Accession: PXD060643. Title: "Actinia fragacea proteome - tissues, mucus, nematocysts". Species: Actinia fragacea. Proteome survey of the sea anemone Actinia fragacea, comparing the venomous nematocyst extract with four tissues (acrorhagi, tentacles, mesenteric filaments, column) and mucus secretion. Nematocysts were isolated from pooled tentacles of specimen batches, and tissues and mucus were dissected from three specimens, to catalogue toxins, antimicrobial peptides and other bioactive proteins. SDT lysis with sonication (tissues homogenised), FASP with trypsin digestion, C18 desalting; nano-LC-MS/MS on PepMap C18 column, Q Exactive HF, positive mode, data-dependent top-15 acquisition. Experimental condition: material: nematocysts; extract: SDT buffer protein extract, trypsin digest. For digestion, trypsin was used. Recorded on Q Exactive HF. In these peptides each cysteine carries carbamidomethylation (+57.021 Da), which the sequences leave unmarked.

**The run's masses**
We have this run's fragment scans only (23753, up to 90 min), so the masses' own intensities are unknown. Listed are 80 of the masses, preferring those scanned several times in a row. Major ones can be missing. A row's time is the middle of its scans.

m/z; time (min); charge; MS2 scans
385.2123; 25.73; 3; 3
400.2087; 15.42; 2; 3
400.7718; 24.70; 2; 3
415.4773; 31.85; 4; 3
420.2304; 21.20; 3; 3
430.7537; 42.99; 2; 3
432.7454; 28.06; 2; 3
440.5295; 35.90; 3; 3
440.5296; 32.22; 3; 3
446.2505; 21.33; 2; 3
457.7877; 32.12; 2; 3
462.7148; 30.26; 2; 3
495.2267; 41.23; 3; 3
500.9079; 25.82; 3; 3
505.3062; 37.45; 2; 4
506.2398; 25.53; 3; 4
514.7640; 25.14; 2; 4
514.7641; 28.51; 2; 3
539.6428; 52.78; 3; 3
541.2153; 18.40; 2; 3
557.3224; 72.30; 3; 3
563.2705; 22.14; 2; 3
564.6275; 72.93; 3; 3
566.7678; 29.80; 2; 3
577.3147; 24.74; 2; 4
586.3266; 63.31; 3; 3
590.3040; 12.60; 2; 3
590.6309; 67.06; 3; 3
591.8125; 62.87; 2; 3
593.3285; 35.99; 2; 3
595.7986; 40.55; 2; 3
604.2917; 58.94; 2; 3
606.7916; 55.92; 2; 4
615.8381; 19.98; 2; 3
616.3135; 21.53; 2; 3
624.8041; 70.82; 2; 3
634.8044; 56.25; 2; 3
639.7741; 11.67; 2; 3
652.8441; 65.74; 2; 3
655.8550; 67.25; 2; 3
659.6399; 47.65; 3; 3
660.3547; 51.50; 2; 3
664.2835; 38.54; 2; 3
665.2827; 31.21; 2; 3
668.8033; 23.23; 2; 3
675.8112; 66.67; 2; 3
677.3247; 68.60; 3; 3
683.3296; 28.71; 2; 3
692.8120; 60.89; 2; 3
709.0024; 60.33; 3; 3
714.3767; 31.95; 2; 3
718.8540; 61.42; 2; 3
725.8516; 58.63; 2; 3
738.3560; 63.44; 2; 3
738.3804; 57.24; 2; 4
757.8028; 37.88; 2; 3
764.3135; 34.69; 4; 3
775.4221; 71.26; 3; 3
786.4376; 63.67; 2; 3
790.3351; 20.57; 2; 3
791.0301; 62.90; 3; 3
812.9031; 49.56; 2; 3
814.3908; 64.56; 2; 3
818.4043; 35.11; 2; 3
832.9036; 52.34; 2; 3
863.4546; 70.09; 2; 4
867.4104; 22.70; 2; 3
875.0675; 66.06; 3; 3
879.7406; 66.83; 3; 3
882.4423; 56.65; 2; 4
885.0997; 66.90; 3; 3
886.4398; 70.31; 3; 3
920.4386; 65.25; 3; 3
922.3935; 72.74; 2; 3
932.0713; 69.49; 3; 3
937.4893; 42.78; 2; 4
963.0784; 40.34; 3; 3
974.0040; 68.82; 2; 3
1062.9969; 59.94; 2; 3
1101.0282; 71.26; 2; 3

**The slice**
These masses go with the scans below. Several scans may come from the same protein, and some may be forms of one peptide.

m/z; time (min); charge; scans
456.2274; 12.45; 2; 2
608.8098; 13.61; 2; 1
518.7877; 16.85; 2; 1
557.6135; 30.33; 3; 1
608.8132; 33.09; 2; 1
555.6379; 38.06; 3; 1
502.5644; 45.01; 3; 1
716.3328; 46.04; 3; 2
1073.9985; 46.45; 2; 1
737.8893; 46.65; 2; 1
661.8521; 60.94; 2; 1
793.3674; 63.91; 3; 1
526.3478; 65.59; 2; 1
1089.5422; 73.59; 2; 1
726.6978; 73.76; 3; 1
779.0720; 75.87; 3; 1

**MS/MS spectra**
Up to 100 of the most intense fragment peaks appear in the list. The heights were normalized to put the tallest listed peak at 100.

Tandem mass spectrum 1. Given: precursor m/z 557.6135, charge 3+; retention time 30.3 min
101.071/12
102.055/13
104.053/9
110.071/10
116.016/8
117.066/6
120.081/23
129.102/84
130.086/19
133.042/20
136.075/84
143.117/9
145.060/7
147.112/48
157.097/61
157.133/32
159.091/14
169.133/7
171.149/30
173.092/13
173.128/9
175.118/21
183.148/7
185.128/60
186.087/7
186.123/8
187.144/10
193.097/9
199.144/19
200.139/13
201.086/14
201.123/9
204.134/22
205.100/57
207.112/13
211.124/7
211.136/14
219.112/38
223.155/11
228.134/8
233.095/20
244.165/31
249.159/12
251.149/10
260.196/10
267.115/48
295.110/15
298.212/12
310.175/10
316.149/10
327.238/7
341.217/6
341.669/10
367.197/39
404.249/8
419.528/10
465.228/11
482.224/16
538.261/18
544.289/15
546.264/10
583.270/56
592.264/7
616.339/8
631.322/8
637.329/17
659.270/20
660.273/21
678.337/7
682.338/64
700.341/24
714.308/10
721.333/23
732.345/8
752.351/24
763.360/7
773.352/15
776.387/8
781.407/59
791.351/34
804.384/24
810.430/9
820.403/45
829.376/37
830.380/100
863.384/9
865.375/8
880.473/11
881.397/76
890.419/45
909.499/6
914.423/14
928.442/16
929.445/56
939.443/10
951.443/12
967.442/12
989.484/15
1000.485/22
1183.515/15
Sequence: KVVGCSCVVVTDYGK
Probability: 99%
Other contenders: none found
Peak assignments:
| m/z | ion |
|---|---|
| 147.112 | y1 |
| 204.134 | y2 |
| 367.197 | y3 |
| 482.224 | y4 |
| 583.270 | y5 |
| 682.338 | y6 |
| 341.669 | y6(2+) |
| 781.407 | y7 |
| 880.473 | y8 |
| 327.238 | b3 |
| 544.289 | b5 |
| 631.322 | b6 |
| 791.351 | b7 |
| 890.419 | b8 |
| 989.484 | b9 |
| 129.102 | y1-H2O |
| 130.086 | y1-NH3 |
| 186.123 | y2-H2O |
| 763.360 | a7 |
| 298.212 | int(VVV) |
| 316.149 | int(VTD) |
| 133.042 | imm. C(cam) |
| 136.075 | imm. Y |

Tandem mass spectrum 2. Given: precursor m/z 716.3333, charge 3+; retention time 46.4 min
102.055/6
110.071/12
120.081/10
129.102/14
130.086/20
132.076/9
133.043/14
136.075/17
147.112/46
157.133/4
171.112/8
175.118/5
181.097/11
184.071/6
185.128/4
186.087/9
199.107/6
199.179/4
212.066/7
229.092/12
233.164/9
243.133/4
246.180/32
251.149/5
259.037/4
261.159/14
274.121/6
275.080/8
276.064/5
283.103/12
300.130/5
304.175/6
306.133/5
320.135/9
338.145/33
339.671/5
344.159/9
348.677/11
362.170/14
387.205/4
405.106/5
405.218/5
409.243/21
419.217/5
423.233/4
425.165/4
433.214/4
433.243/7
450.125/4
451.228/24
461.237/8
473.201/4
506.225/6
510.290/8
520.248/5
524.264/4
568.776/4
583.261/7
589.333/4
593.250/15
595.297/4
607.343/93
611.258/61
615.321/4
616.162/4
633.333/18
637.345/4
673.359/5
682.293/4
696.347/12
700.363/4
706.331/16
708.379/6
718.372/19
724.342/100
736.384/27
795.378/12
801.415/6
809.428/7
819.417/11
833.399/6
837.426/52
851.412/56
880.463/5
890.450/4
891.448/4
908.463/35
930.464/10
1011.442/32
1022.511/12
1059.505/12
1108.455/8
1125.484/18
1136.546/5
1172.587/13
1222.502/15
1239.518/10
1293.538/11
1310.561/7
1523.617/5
Sequence: EAHLCILANNCDEPTYVK
Probability: 99%
Other contenders: none found
Peak assignments:
| m/z | ion |
|---|---|
| 147.112 | y1 |
| 246.180 | y2 |
| 409.243 | y3 |
| 510.290 | y4 |
| 607.343 | y5 |
| 304.175 | y5(2+) |
| 736.384 | y6 |
| 851.412 | y7 |
| 1011.442 | y8 |
| 506.225 | y8(2+) |
| 1125.484 | y9 |
| 1239.518 | y10 |
| 1310.561 | y11 |
| 338.145 | b3 |
| 451.228 | b4 |
| 611.258 | b5 |
| 306.133 | b5(2+) |
| 724.342 | b6 |
| 837.426 | b7 |
| 419.217 | b7(2+) |
| 908.463 | b8 |
| 1022.511 | b9 |
| 1136.546 | b10 |
| 568.776 | b10(2+) |
| 129.102 | y1-H2O |
| 130.086 | y1-NH3 |
| 589.333 | y5-H2O |
| 718.372 | y6-H2O |
| 833.399 | y7-H2O |
| 1108.455 | y9-NH3 |
| 1222.502 | y10-NH3 |
| 1293.538 | y11-NH3 |
| 320.135 | b3-H2O |
| 433.214 | b4-H2O |
| 593.250 | b5-H2O |
| 706.331 | b6-H2O |
| 819.417 | b7-H2O |
| 890.450 | b8-H2O |
| 1523.617 | b13-NH3 |
| 102.055 | a1 |
| 423.233 | a4 |
| 583.261 | a5 |
| 696.347 | a6 |
| 809.428 | a7 |
| 880.463 | a8 |
| 157.133 | int(LA-CO) |
| 171.112 | int(PT-CO) |
| 181.097 | int(PT-H2O) |
| 185.128 | int(LA) |
| 186.087 | int(AN) |
| 199.107 | int(PT) |
| 229.092 | int(NN) |
| 251.149 | int(HL) |
| 274.121 | int(LC) |
| 275.080 | int(NC) |
| 276.064 | int(CD) |
| 300.130 | int(ANN) |
| 344.159 | int(PTY-H2O) |
| 362.170 | int(PTY) |
| 387.205 | int(LCI) |
| 405.106 | int(CDE) |
| 461.237 | int(PTYV) |
| 524.264 | int(HLCI) |
| 110.071 | imm. H |
| 133.043 | imm. C(cam) |
| 136.075 | imm. Y |
| 891.448 | b8-H2O 13C |
Likely interfering peptide: FLLEEQQEVAAR [z=2] - y1 175.118, b2 261.159, y6 673.359, y7 801.415, y8 930.464, y9 1059.505, y10 1172.587

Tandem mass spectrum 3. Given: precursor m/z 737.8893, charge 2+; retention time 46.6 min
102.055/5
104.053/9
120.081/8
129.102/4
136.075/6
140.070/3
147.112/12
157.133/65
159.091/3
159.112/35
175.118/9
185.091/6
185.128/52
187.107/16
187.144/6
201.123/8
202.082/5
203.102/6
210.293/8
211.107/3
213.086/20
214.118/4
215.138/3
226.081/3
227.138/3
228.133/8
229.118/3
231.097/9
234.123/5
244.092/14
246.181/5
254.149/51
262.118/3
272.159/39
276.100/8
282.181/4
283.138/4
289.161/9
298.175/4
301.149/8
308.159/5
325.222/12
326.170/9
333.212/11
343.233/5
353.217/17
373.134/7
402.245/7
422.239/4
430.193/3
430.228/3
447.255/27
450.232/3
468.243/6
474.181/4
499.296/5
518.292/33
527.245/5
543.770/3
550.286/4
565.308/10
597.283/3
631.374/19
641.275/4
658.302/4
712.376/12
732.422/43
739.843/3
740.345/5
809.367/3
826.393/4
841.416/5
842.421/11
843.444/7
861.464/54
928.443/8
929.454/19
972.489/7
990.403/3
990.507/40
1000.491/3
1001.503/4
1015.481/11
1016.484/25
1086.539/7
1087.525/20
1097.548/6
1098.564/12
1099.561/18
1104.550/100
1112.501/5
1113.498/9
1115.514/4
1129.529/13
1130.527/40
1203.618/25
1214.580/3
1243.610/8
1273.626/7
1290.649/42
Sequence: ALSVNEETLANSVK
Probability: 99%
Other contenders: none found
Peak assignments:
| m/z | ion |
|---|---|
| 147.112 | y1 |
| 246.181 | y2 |
| 333.212 | y3 |
| 447.255 | y4 |
| 518.292 | y5 |
| 631.374 | y6 |
| 732.422 | y7 |
| 861.464 | y8 |
| 990.507 | y9 |
| 1104.550 | y10 |
| 1203.618 | y11 |
| 1290.649 | y12 |
| 185.128 | b2 |
| 272.159 | b3 |
| 129.102 | y1-H2O |
| 430.228 | y4-NH3 |
| 972.489 | y9-H2O |
| 1086.539 | y10-H2O |
| 1087.525 | y10-NH3 |
| 543.770 | y10-H2O(2+) |
| 1273.626 | y12-NH3 |
| 254.149 | b3-H2O |
| 353.217 | b4-H2O |
| 468.243 | b5-NH3 |
| 597.283 | b6-NH3 |
| 826.393 | b8-H2O |
| 157.133 | a2 |
| 159.112 | int(SV-CO) |
| 187.107 | int(SV) |
| 187.144 | int(TL-CO) |
| 201.123 | int(LS) |
| 202.082 | int(NS) |
| 203.102 | int(ET-CO) |
| 213.086 | int(ET-H2O) |
| 214.118 | int(VN) |
| 215.138 | int(TL) |
| 226.081 | int(NE-H2O) |
| 231.097 | int(ET) |
| 244.092 | int(NE) |
| 283.138 | int(SVN-H2O) |
| 301.149 | int(SVN) |
| 373.134 | int(NEE) |
| 430.193 | int(SVNE) |
| 474.181 | int(NEET) |
| 102.055 | imm. E |

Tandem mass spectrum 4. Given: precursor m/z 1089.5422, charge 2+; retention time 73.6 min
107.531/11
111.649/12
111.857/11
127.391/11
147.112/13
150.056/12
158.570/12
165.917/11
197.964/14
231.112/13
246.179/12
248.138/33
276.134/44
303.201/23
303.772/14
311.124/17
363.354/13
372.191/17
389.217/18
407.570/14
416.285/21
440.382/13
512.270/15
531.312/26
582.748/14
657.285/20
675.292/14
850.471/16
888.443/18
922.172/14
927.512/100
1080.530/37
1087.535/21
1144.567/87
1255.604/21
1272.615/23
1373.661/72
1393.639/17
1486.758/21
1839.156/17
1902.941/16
Sequence: QFLSDTLTQGCPGLEDLGVK
Probability: 99%
Other contenders: none found
Peak assignments:
| m/z | ion |
|---|---|
| 147.112 | y1 |
| 246.179 | y2 |
| 303.201 | y3 |
| 416.285 | y4 |
| 531.312 | y5 |
| 927.512 | y9 |
| 1087.535 | y10 |
| 1144.567 | y11 |
| 1272.615 | y12 |
| 1373.661 | y13 |
| 1486.758 | y14 |
| 1902.941 | y18 |
| 276.134 | b2 |
| 389.217 | b3 |
| 1255.604 | y12-NH3 |
| 372.191 | b3-NH3 |
| 675.292 | b6-NH3 |
| 888.443 | b8-H2O |
| 248.138 | a2 |
| 1080.530 | precursor-H2O(2+) |

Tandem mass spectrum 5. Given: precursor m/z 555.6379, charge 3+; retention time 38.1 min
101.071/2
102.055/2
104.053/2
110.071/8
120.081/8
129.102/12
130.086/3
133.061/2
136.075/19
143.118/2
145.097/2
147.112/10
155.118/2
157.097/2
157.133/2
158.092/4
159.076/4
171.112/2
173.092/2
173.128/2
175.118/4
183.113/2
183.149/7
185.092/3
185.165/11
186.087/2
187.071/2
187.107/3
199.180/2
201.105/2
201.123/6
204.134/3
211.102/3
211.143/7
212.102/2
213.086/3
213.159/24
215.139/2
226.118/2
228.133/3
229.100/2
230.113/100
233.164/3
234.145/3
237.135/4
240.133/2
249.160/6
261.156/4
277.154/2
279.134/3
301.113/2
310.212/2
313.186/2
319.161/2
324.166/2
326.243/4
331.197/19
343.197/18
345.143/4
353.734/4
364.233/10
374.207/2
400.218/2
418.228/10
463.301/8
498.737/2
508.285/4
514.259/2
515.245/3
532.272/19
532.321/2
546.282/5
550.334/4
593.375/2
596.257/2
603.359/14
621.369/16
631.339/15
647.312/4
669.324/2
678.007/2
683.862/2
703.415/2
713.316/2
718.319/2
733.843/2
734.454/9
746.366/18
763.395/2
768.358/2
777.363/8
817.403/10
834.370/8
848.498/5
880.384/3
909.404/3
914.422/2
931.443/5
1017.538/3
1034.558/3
Sequence: LIHVSALNADVNSPSK
Probability: 99%
Other contenders: none found
Peak assignments:
| m/z | ion |
|---|---|
| 147.112 | y1 |
| 234.145 | y2 |
| 331.197 | y3 |
| 418.228 | y4 |
| 532.272 | y5 |
| 631.339 | y6 |
| 746.366 | y7 |
| 817.403 | y8 |
| 931.443 | y9 |
| 364.233 | b3 |
| 463.301 | b4 |
| 550.334 | b5 |
| 621.369 | b6 |
| 734.454 | b7 |
| 848.498 | b8 |
| 1034.558 | b10 |
| 129.102 | y1-H2O |
| 130.086 | y1-NH3 |
| 313.186 | y3-H2O |
| 157.097 | y3-H2O(2+) |
| 400.218 | y4-H2O |
| 201.105 | y4-NH3(2+) |
| 514.259 | y5-H2O |
| 515.245 | y5-NH3 |
| 914.422 | y9-NH3 |
| 532.321 | b5-H2O |
| 603.359 | b6-H2O |
| 1017.538 | b10-NH3 |
| 199.180 | a2 |
| 593.375 | a6 |
| 301.113 | int(NAD) |
| 324.166 | int(HVS) |
| 110.071 | imm. H |

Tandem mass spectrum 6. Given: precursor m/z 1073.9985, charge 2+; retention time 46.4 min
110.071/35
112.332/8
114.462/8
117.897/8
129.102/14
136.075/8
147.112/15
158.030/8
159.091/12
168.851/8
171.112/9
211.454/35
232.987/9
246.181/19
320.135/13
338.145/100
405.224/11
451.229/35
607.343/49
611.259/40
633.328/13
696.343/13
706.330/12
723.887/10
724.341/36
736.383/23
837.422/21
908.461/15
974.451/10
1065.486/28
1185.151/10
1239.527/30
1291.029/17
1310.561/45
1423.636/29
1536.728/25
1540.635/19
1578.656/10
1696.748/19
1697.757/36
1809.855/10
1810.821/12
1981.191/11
The same neutral mass as scan 2, in a different charge state and at about the same time. The peaks in common include that scan's b7, b8, y1, y2, y5, y6, y10 and y11.
Sequence: EAHLCILANNCDEPTYVK
Probability: 99%
Other contenders: none found
Peak assignments:
| m/z | ion |
|---|---|
| 147.112 | y1 |
| 246.181 | y2 |
| 607.343 | y5 |
| 736.383 | y6 |
| 1239.527 | y10 |
| 1310.561 | y11 |
| 1423.636 | y12 |
| 1536.728 | y13 |
| 1696.748 | y14 |
| 1809.855 | y15 |
| 338.145 | b3 |
| 451.229 | b4 |
| 611.259 | b5 |
| 724.341 | b6 |
| 837.422 | b7 |
| 908.461 | b8 |
| 1540.635 | b13 |
| 129.102 | y1-H2O |
| 320.135 | b3-H2O |
| 706.330 | b6-H2O |
| 696.343 | a6 |
| 1065.486 | precursor-NH3(2+) |
| 110.071 | imm. H |
| 136.075 | imm. Y |
| 1697.757 | y14 13C |

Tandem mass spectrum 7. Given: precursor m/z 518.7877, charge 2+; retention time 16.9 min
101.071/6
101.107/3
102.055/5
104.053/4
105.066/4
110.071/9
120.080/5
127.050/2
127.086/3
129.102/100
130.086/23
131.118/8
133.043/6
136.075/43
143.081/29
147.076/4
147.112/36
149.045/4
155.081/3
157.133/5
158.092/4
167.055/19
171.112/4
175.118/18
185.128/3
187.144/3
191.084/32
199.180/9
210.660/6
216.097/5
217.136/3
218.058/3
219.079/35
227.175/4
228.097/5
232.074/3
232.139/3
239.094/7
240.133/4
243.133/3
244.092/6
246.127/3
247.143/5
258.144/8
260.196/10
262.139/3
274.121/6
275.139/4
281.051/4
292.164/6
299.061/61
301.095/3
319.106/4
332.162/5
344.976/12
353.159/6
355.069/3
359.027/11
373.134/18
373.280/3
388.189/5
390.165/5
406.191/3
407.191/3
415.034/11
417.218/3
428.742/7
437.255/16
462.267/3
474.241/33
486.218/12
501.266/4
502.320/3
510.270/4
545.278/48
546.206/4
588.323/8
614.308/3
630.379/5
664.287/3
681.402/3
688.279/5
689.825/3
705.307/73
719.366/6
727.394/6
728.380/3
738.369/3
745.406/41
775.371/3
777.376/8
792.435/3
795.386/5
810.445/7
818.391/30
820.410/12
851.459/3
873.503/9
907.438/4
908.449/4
Sequence: YKDQELIK
Probability: 99%
Other contenders: none found
Peak assignments:
| m/z | ion |
|---|---|
| 147.112 | y1 |
| 260.196 | y2 |
| 373.280 | y3 |
| 502.320 | y4 |
| 630.379 | y5 |
| 745.406 | y6 |
| 873.503 | y7 |
| 437.255 | y7(2+) |
| 292.164 | b2 |
| 407.191 | b3 |
| 664.287 | b5 |
| 777.376 | b6 |
| 129.102 | y1-H2O |
| 130.086 | y1-NH3 |
| 727.394 | y6-H2O |
| 728.380 | y6-NH3 |
| 428.742 | y7-NH3(2+) |
| 275.139 | b2-NH3 |
| 390.165 | b3-NH3 |
| 510.270 | precursor-NH3(2+) |
| 373.134 | int(DQE) |
| 486.218 | int(DQEL) |
| 101.071 | imm. Q |
| 101.107 | imm. K |
| 102.055 | imm. E |
| 136.075 | imm. Y |
Likely interfering peptide: SMICAGGQGR [z=2] - y1 175.118, b2 219.079, y2 232.139, b3 332.162, y4 417.218, y5 474.241, y6 545.278, y7 705.307, y8 818.391

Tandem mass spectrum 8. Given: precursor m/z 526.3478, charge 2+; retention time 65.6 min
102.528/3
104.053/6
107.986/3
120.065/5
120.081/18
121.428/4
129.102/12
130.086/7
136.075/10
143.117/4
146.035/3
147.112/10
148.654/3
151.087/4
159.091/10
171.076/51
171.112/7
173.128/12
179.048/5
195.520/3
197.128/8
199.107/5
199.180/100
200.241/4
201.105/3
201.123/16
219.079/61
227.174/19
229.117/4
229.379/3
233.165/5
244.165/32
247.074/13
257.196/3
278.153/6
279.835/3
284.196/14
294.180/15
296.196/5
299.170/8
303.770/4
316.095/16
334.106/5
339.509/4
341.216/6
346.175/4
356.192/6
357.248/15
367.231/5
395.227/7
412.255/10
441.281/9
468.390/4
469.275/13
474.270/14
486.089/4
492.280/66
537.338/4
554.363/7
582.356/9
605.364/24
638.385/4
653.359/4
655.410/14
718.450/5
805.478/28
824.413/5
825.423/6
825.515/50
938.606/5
Sequence: LIGLQGILPK
Probability: 99%
Other contenders: none found
Peak assignments:
| m/z | ion |
|---|---|
| 147.112 | y1 |
| 244.165 | y2 |
| 357.248 | y3 |
| 655.410 | y6 |
| 825.515 | y8 |
| 938.606 | y9 |
| 227.174 | b2 |
| 284.196 | b3 |
| 582.356 | b6 |
| 129.102 | y1-H2O |
| 130.086 | y1-NH3 |
| 638.385 | y6-NH3 |
| 199.180 | a2 |
| 554.363 | a6 |
| 299.170 | int(GLQ) |
| 356.192 | int(GLQG) |
| 412.255 | int(IGLQ) |
Likely interfering peptide: DMSIIPTFK [z=2] - b2 247.074, y2 294.180, b3 334.106, y3 395.227, y4 492.280, y5 605.364, y6 718.450, y7 805.478

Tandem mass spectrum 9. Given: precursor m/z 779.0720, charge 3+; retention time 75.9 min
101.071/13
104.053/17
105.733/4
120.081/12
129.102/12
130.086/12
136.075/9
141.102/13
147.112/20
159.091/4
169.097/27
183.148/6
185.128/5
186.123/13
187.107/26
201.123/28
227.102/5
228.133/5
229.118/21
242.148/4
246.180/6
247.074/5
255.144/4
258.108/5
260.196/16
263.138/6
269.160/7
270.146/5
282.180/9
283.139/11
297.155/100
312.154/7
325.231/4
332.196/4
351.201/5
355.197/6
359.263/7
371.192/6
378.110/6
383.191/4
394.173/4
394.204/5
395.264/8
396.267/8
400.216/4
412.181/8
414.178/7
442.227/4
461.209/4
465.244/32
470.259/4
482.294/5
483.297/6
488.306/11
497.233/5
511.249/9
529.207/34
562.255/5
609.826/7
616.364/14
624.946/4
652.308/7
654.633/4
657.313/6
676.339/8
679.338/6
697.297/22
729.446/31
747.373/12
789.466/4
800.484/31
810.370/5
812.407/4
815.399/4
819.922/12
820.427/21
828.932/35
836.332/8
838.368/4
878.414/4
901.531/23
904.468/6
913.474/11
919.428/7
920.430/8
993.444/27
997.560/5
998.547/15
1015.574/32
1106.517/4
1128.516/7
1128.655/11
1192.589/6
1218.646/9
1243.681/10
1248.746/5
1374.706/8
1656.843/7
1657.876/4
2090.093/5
Sequence: DVPAQPAPGGAMDINTALQEVLK
Probability: 99%
Other contenders: none found
Peak assignments:
| m/z | ion |
|---|---|
| 147.112 | y1 |
| 260.196 | y2 |
| 359.263 | y3 |
| 488.306 | y4 |
| 616.364 | y5 |
| 729.446 | y6 |
| 800.484 | y7 |
| 901.531 | y8 |
| 1015.574 | y9 |
| 1128.655 | y10 |
| 1243.681 | y11 |
| 1656.843 | y16 |
| 828.932 | y16(2+) |
| 312.154 | b3 |
| 383.191 | b4 |
| 511.249 | b5 |
| 679.338 | b7 |
| 129.102 | y1-H2O |
| 130.086 | y1-NH3 |
| 997.560 | y9-H2O |
| 998.547 | y9-NH3 |
| 819.922 | y16-H2O(2+) |
| 820.427 | y16-NH3(2+) |
| 904.468 | y18-NH3(2+) |
| 815.399 | b9-H2O |
| 187.107 | a2 |
| 355.197 | a4 |
| 283.139 | int(APGG) |
| 297.155 | int(PAQ) |
| 371.192 | int(LQE) |
| 394.204 | int(PAQP) |
| 400.216 | int(INTA) |
| 414.178 | int(PGGAM) |
| 442.227 | int(ALQE) |
| 465.244 | int(PAQPA) |
| 470.259 | int(LQEV) |
| 529.207 | int(PGGAMD) |
| 101.071 | imm. Q |
| 104.053 | imm. M |

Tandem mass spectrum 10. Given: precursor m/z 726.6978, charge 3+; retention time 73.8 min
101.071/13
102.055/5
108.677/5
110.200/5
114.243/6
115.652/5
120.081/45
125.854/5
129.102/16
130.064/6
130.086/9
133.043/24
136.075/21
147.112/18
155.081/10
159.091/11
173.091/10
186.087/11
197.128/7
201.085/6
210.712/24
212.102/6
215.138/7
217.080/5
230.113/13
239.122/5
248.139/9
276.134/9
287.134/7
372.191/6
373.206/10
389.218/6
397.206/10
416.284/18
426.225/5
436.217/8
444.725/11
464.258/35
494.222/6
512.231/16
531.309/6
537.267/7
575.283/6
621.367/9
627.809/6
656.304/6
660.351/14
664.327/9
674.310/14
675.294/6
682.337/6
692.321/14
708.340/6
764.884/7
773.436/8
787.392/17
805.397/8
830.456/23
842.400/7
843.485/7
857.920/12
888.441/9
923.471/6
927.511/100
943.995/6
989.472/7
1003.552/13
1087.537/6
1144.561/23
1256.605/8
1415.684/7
The same neutral mass as scan 4, in a different charge state and at about the same time. The peaks in common include that scan's b2, b3, y1, y4, y5, y9, y10 and y11.
Sequence: QFLSDTLTQGCPGLEDLGVK
Probability: 99%
Other contenders: none found
Peak assignments:
| m/z | ion |
|---|---|
| 147.112 | y1 |
| 416.284 | y4 |
| 531.309 | y5 |
| 660.351 | y6 |
| 773.436 | y7 |
| 830.456 | y8 |
| 927.511 | y9 |
| 464.258 | y9(2+) |
| 1087.537 | y10 |
| 1144.561 | y11 |
| 276.134 | b2 |
| 389.218 | b3 |
| 692.321 | b6 |
| 805.397 | b7 |
| 129.102 | y1-H2O |
| 130.086 | y1-NH3 |
| 627.809 | y12-H2O(2+) |
| 372.191 | b3-NH3 |
| 674.310 | b6-H2O |
| 675.294 | b6-NH3 |
| 787.392 | b7-H2O |
| 888.441 | b8-H2O |
| 101.071 | a1 |
| 248.139 | a2 |
| 664.327 | a6 |
| 155.081 | int(PG) |
| 186.087 | int(QG) |
| 197.128 | int(TL-H2O) |
| 212.102 | int(TQ-H2O) |
| 215.138 | int(TL) |
| 217.080 | int(DT) |
| 230.113 | int(TQ) |
| 287.134 | int(TQG) |
| 397.206 | int(PGLE) |
| 512.231 | int(PGLED) |
| 102.055 | imm. E |
| 120.081 | imm. F |
| 133.043 | imm. C(cam) |

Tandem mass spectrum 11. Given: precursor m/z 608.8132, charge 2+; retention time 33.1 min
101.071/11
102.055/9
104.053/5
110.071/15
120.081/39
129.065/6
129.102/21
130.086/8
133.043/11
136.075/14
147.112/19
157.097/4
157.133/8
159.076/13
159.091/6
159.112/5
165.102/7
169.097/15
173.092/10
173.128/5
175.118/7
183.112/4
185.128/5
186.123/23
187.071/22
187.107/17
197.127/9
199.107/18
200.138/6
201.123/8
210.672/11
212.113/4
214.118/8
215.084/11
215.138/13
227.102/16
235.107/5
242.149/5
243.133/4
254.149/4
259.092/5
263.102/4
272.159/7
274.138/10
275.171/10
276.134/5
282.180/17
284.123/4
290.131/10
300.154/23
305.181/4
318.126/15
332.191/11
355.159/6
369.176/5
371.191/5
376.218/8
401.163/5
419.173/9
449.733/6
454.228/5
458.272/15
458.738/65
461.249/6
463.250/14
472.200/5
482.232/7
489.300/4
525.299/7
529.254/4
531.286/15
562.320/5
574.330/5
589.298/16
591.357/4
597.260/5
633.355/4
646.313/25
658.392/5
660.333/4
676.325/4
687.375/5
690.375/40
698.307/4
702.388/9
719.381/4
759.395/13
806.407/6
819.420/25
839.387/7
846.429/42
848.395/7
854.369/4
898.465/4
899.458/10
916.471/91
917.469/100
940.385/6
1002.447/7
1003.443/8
Sequence: AIDAIKGDNDGK
Probability: 90%
Other contenders: none found
Peak assignments:
| m/z | ion |
|---|---|
| 147.112 | y1 |
| 846.429 | y8 |
| 917.469 | y9 |
| 185.128 | b2 |
| 300.154 | b3 |
| 371.191 | b4 |
| 898.465 | b9 |
| 449.733 | b9(2+) |
| 129.102 | y1-H2O |
| 130.086 | y1-NH3 |
| 186.123 | y2-H2O |
| 187.107 | y2-NH3 |
| 899.458 | y9-H2O |
| 157.133 | a2 |
| 272.159 | a3 |
Likely interfering peptide: VSIPEGAVSAGTK [z=2] - y3 305.181, y4 376.218, y5 463.250, y6 562.320, y7 633.355, y8 690.375, y9 819.420, y10 916.471

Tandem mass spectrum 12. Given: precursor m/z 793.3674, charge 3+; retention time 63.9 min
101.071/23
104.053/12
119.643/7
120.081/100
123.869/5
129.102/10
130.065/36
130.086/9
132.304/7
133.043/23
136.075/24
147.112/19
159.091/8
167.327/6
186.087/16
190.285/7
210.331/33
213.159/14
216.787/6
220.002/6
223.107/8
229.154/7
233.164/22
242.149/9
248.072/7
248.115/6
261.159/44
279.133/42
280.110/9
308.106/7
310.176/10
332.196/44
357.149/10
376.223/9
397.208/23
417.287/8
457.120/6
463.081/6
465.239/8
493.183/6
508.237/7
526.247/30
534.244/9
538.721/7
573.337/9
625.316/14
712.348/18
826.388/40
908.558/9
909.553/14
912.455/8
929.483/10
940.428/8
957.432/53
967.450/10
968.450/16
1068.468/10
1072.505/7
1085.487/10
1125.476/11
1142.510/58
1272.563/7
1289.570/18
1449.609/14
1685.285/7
Sequence: LFALQNGGQCFGQMNSVESYK
Probability: 99%
Other contenders: none found
Peak assignments:
| m/z | ion |
|---|---|
| 147.112 | y1 |
| 310.176 | y2 |
| 397.208 | y3 |
| 526.247 | y4 |
| 625.316 | y5 |
| 712.348 | y6 |
| 826.388 | y7 |
| 957.432 | y8 |
| 1085.487 | y9 |
| 1142.510 | y10 |
| 1289.570 | y11 |
| 1449.609 | y12 |
| 261.159 | b2 |
| 332.196 | b3 |
| 573.337 | b5 |
| 929.483 | b9 |
| 129.102 | y1-H2O |
| 130.086 | y1-NH3 |
| 508.237 | y4-H2O |
| 1068.468 | y9-NH3 |
| 534.244 | y9-H2O(2+) |
| 1125.476 | y10-NH3 |
| 1272.563 | y11-NH3 |
| 912.455 | b9-NH3 |
| 233.164 | a2 |
| 186.087 | int(GQ) |
| 242.149 | int(LQ) |
| 280.110 | int(CF-CO) |
| 308.106 | int(CF) |
| 357.149 | int(QNGG) |
| 493.183 | int(GQCF) |
| 101.071 | imm. Q |
| 104.053 | imm. M |
| 120.081 | imm. F |
| 133.043 | imm. C(cam) |
| 136.075 | imm. Y |

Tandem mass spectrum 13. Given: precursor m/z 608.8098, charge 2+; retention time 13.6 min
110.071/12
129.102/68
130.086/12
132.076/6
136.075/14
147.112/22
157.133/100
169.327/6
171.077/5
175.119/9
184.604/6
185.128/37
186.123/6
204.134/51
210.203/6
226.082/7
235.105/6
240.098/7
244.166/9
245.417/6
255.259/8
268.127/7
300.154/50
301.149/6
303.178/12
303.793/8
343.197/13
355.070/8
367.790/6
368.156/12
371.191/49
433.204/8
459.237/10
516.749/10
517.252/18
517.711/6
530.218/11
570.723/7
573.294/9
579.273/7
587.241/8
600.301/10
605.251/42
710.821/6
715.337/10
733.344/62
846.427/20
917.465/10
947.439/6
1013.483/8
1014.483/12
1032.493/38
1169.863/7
Same precursor as scan 11, but 19 min earlier. Recurring here: that scan's b2, b3, b4, y1, y8 and y9.
Sequence: AIDAIKGDNDGK
Probability: 99%
Other contenders: none found
Peak assignments:
| m/z | ion |
|---|---|
| 147.112 | y1 |
| 204.134 | y2 |
| 433.204 | y4 |
| 605.251 | y6 |
| 733.344 | y7 |
| 846.427 | y8 |
| 917.465 | y9 |
| 459.237 | y9(2+) |
| 1032.493 | y10 |
| 516.749 | y10(2+) |
| 573.294 | y11(2+) |
| 185.128 | b2 |
| 300.154 | b3 |
| 371.191 | b4 |
| 1013.483 | b10 |
| 129.102 | y1-H2O |
| 130.086 | y1-NH3 |
| 186.123 | y2-H2O |
| 301.149 | y3-H2O |
| 530.218 | y5-H2O |
| 587.241 | y6-H2O |
| 715.337 | y7-H2O |
| 1014.483 | y10-H2O |
| 157.133 | a2 |
| 343.197 | a4 |
| 600.301 | precursor-NH3(2+) |

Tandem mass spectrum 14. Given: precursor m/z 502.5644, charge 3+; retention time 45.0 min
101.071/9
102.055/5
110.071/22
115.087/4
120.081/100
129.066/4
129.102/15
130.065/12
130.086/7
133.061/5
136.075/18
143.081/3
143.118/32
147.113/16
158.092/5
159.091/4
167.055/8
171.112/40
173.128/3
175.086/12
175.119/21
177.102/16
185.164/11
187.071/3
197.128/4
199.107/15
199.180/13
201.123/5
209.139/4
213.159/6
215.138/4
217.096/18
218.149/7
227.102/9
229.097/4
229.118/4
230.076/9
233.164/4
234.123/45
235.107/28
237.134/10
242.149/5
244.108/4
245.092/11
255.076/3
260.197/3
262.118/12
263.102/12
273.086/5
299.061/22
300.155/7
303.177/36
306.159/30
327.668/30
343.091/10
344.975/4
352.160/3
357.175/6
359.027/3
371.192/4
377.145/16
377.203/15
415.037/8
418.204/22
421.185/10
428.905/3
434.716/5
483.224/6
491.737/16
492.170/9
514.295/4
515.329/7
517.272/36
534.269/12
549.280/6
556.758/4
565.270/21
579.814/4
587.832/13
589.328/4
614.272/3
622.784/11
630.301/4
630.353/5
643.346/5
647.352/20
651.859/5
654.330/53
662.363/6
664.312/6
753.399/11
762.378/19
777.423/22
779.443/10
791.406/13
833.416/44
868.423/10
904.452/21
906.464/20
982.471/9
Sequence: NFDFNDVHVDGAR
Probability: 99%
Other contenders: none found
Peak assignments:
| m/z | ion |
|---|---|
| 175.119 | y1 |
| 303.177 | y3 |
| 418.204 | y4 |
| 517.272 | y5 |
| 654.330 | y6 |
| 327.668 | y6(2+) |
| 753.399 | y7 |
| 377.203 | y7(2+) |
| 868.423 | y8 |
| 434.716 | y8(2+) |
| 982.471 | y9 |
| 491.737 | y9(2+) |
| 565.270 | y10(2+) |
| 622.784 | y11(2+) |
| 262.118 | b2 |
| 377.145 | b3 |
| 158.092 | y1-NH3 |
| 483.224 | y9-NH3(2+) |
| 556.758 | y10-NH3(2+) |
| 614.272 | y11-NH3(2+) |
| 244.108 | b2-H2O |
| 245.092 | b2-NH3 |
| 234.123 | a2 |
| 101.071 | int(GA-CO) |
| 129.066 | int(GA) |
| 209.139 | int(VH-CO) |
| 230.076 | int(ND) |
| 235.107 | int(FD-CO) |
| 237.134 | int(VH) |
| 263.102 | int(FD) |
| 352.160 | int(DVH) |
| 492.170 | int(DFND) |
| 110.071 | imm. H |
| 120.081 | imm. F |
Likely interfering peptide: VAADLIDMR [z=2] - b2 171.112, b3 242.149, y2 306.159, b4 357.175, y3 421.185, y4 534.269, y5 647.352, y6 762.378, y7 833.416, y8 904.452

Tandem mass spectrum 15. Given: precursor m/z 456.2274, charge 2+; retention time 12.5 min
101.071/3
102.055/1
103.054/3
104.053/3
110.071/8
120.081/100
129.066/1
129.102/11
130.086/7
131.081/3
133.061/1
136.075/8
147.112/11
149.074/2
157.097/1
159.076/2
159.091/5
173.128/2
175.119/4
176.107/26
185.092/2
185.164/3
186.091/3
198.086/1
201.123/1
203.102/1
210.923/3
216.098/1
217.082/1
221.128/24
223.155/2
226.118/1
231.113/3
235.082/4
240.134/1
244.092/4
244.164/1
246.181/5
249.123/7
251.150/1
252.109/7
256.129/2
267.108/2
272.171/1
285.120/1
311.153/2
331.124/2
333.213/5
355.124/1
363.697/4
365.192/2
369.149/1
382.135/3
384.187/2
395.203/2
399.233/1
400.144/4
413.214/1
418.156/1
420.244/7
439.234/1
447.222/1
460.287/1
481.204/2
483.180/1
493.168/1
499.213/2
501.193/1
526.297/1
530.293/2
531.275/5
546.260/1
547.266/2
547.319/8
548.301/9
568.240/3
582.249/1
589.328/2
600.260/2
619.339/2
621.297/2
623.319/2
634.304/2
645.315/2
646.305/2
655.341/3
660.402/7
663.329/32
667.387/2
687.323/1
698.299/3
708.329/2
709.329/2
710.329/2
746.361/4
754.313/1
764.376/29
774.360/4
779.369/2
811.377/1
Sequence: FTDQSSVK
Probability: 99%
Other contenders: none found
Peak assignments:
| m/z | ion |
|---|---|
| 147.112 | y1 |
| 246.181 | y2 |
| 333.213 | y3 |
| 420.244 | y4 |
| 548.301 | y5 |
| 663.329 | y6 |
| 764.376 | y7 |
| 249.123 | b2 |
| 129.102 | y1-H2O |
| 130.086 | y1-NH3 |
| 530.293 | y5-H2O |
| 531.275 | y5-NH3 |
| 645.315 | y6-H2O |
| 646.305 | y6-NH3 |
| 746.361 | y7-H2O |
| 231.113 | b2-H2O |
| 221.128 | a2 |
| 447.222 | precursor-H2O(2+) |
| 198.086 | int(QS-H2O) |
| 216.098 | int(QS) |
| 217.082 | int(TD) |
| 244.092 | int(DQ) |
| 331.124 | int(DQS) |
| 418.156 | int(DQSS) |
| 101.071 | imm. Q |
| 120.081 | imm. F |

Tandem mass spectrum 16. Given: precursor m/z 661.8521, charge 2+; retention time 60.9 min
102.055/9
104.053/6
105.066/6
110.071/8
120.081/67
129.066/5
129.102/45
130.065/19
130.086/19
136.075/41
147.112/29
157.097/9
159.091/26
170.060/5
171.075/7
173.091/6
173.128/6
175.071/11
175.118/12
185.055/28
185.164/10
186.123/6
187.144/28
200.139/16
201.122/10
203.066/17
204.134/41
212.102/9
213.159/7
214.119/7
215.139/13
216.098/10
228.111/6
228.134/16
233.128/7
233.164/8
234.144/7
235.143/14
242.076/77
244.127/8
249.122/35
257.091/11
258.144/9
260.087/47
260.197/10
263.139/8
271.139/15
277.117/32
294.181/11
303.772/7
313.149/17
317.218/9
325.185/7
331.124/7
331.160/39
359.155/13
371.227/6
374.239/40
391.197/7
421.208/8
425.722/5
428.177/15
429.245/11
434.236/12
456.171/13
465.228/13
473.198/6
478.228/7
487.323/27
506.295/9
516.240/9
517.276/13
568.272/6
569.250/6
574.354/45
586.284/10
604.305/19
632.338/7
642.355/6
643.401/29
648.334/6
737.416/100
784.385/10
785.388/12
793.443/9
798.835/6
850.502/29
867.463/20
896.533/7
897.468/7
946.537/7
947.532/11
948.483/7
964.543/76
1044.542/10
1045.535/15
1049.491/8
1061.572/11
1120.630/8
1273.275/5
Sequence: DSGVNIYSLGIGK
Probability: 99%
Other contenders: none found
Peak assignments:
| m/z | ion |
|---|---|
| 147.112 | y1 |
| 204.134 | y2 |
| 317.218 | y3 |
| 374.239 | y4 |
| 487.323 | y5 |
| 574.354 | y6 |
| 737.416 | y7 |
| 850.502 | y8 |
| 964.543 | y9 |
| 1120.630 | y11 |
| 203.066 | b2 |
| 260.087 | b3 |
| 359.155 | b4 |
| 473.198 | b5 |
| 586.284 | b6 |
| 129.102 | y1-H2O |
| 130.086 | y1-NH3 |
| 186.123 | y2-H2O |
| 946.537 | y9-H2O |
| 185.055 | b2-H2O |
| 242.076 | b3-H2O |
| 456.171 | b5-NH3 |
| 568.272 | b6-H2O |
| 569.250 | b6-NH3 |
| 175.071 | a2 |
| 331.160 | a4 |
| 157.097 | int(GV) |
| 173.128 | int(SL-CO) |
| 200.139 | int(NI-CO) |
| 201.122 | int(SL) |
| 214.119 | int(VN) |
| 228.134 | int(NI) |
| 244.127 | int(SGV) |
| 258.144 | int(SLG) |
| 271.139 | int(GVN) |
| 371.227 | int(SLGI) |
| 391.197 | int(NIY) |
| 421.208 | int(YSLG) |
| 478.228 | int(NIYS) |
| 136.075 | imm. Y |

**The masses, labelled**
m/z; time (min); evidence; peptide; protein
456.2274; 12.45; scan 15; FTDQSSVK; Collagen alpha-1(XII) chain-like isoform X1 (A0A6P8HM18)
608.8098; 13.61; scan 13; AIDAIKGDNDGK; Lupus La protein homolog (A0A6P8IAG4)
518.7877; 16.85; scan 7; YKDQELIK; Lupus La protein homolog (A0A6P8IAG4)
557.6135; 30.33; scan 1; KVVGCSCVVVTDYGK; 40S ribosomal protein S12 (A0A6P8HWH4)
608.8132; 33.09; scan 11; AIDAIKGDNDGK; Lupus La protein homolog (A0A6P8IAG4)
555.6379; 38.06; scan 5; LIHVSALNADVNSPSK; NADH dehydrogenase [ubiquinone] 1 alpha subcomplex subunit 9, mitochondrial (A0A6P8JF47)
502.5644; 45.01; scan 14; NFDFNDVHVDGAR; NADH dehydrogenase [ubiquinone] 1 alpha subcomplex subunit 9, mitochondrial (A0A6P8JF47)
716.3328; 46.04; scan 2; EAHLCILANNCDEPTYVK; 40S ribosomal protein S12 (A0A6P8HWH4)
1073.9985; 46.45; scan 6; EAHLCILANNCDEPTYVK; 40S ribosomal protein S12 (A0A6P8HWH4)
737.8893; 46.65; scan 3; ALSVNEETLANSVK; Lupus La protein homolog (A0A6P8IAG4)
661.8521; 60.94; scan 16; DSGVNIYSLGIGK; Collagen alpha-1(XII) chain-like isoform X1 (A0A6P8HM18)
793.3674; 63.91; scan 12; LFALQNGGQCFGQMNSVESYK; Collagen alpha-1(XII) chain-like isoform X1 (A0A6P8HM18)
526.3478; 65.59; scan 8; LIGLQGILPK; Mannosyl-oligosaccharide glucosidase (A0A6P8IJU3)
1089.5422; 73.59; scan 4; QFLSDTLTQGCPGLEDLGVK; NADH dehydrogenase [ubiquinone] 1 alpha subcomplex subunit 9, mitochondrial (A0A6P8JF47)
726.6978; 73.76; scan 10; QFLSDTLTQGCPGLEDLGVK; NADH dehydrogenase [ubiquinone] 1 alpha subcomplex subunit 9, mitochondrial (A0A6P8JF47)
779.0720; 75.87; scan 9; DVPAQPAPGGAMDINTALQEVLK; 40S ribosomal protein S12 (A0A6P8HWH4)

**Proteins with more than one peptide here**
- Scans 1, 2, 6 and 9: 3 peptides of 40S ribosomal protein S12 (LOC116295914, A0A6P8HWH4, Actinia tenebrosa). These scans cover residues 8-30, 53-70 and 109-123 of its 141 residues.
- Scans 3, 7, 11 and 13: 3 peptides of Lupus La protein homolog (LOC116298004, A0A6P8IAG4, Actinia tenebrosa). These scans cover residues 71-84, 187-194 and 294-305 of its 413 residues.
- Scans 4, 5, 10 and 14: 3 peptides of NADH dehydrogenase [ubiquinone] 1 alpha subcomplex subunit 9, mitochondrial (LOC116308660, A0A6P8JF47, Actinia tenebrosa). These scans cover residues 130-142, 156-171 and 315-334 of its 372 residues.
- Scans 12, 15 and 16: 3 peptides of Collagen alpha-1(XII) chain-like isoform X1 (LOC116294037, A0A6P8HM18, Actinia tenebrosa). These scans cover residues 224-244, 749-756 and 816-828 of its 1353 residues.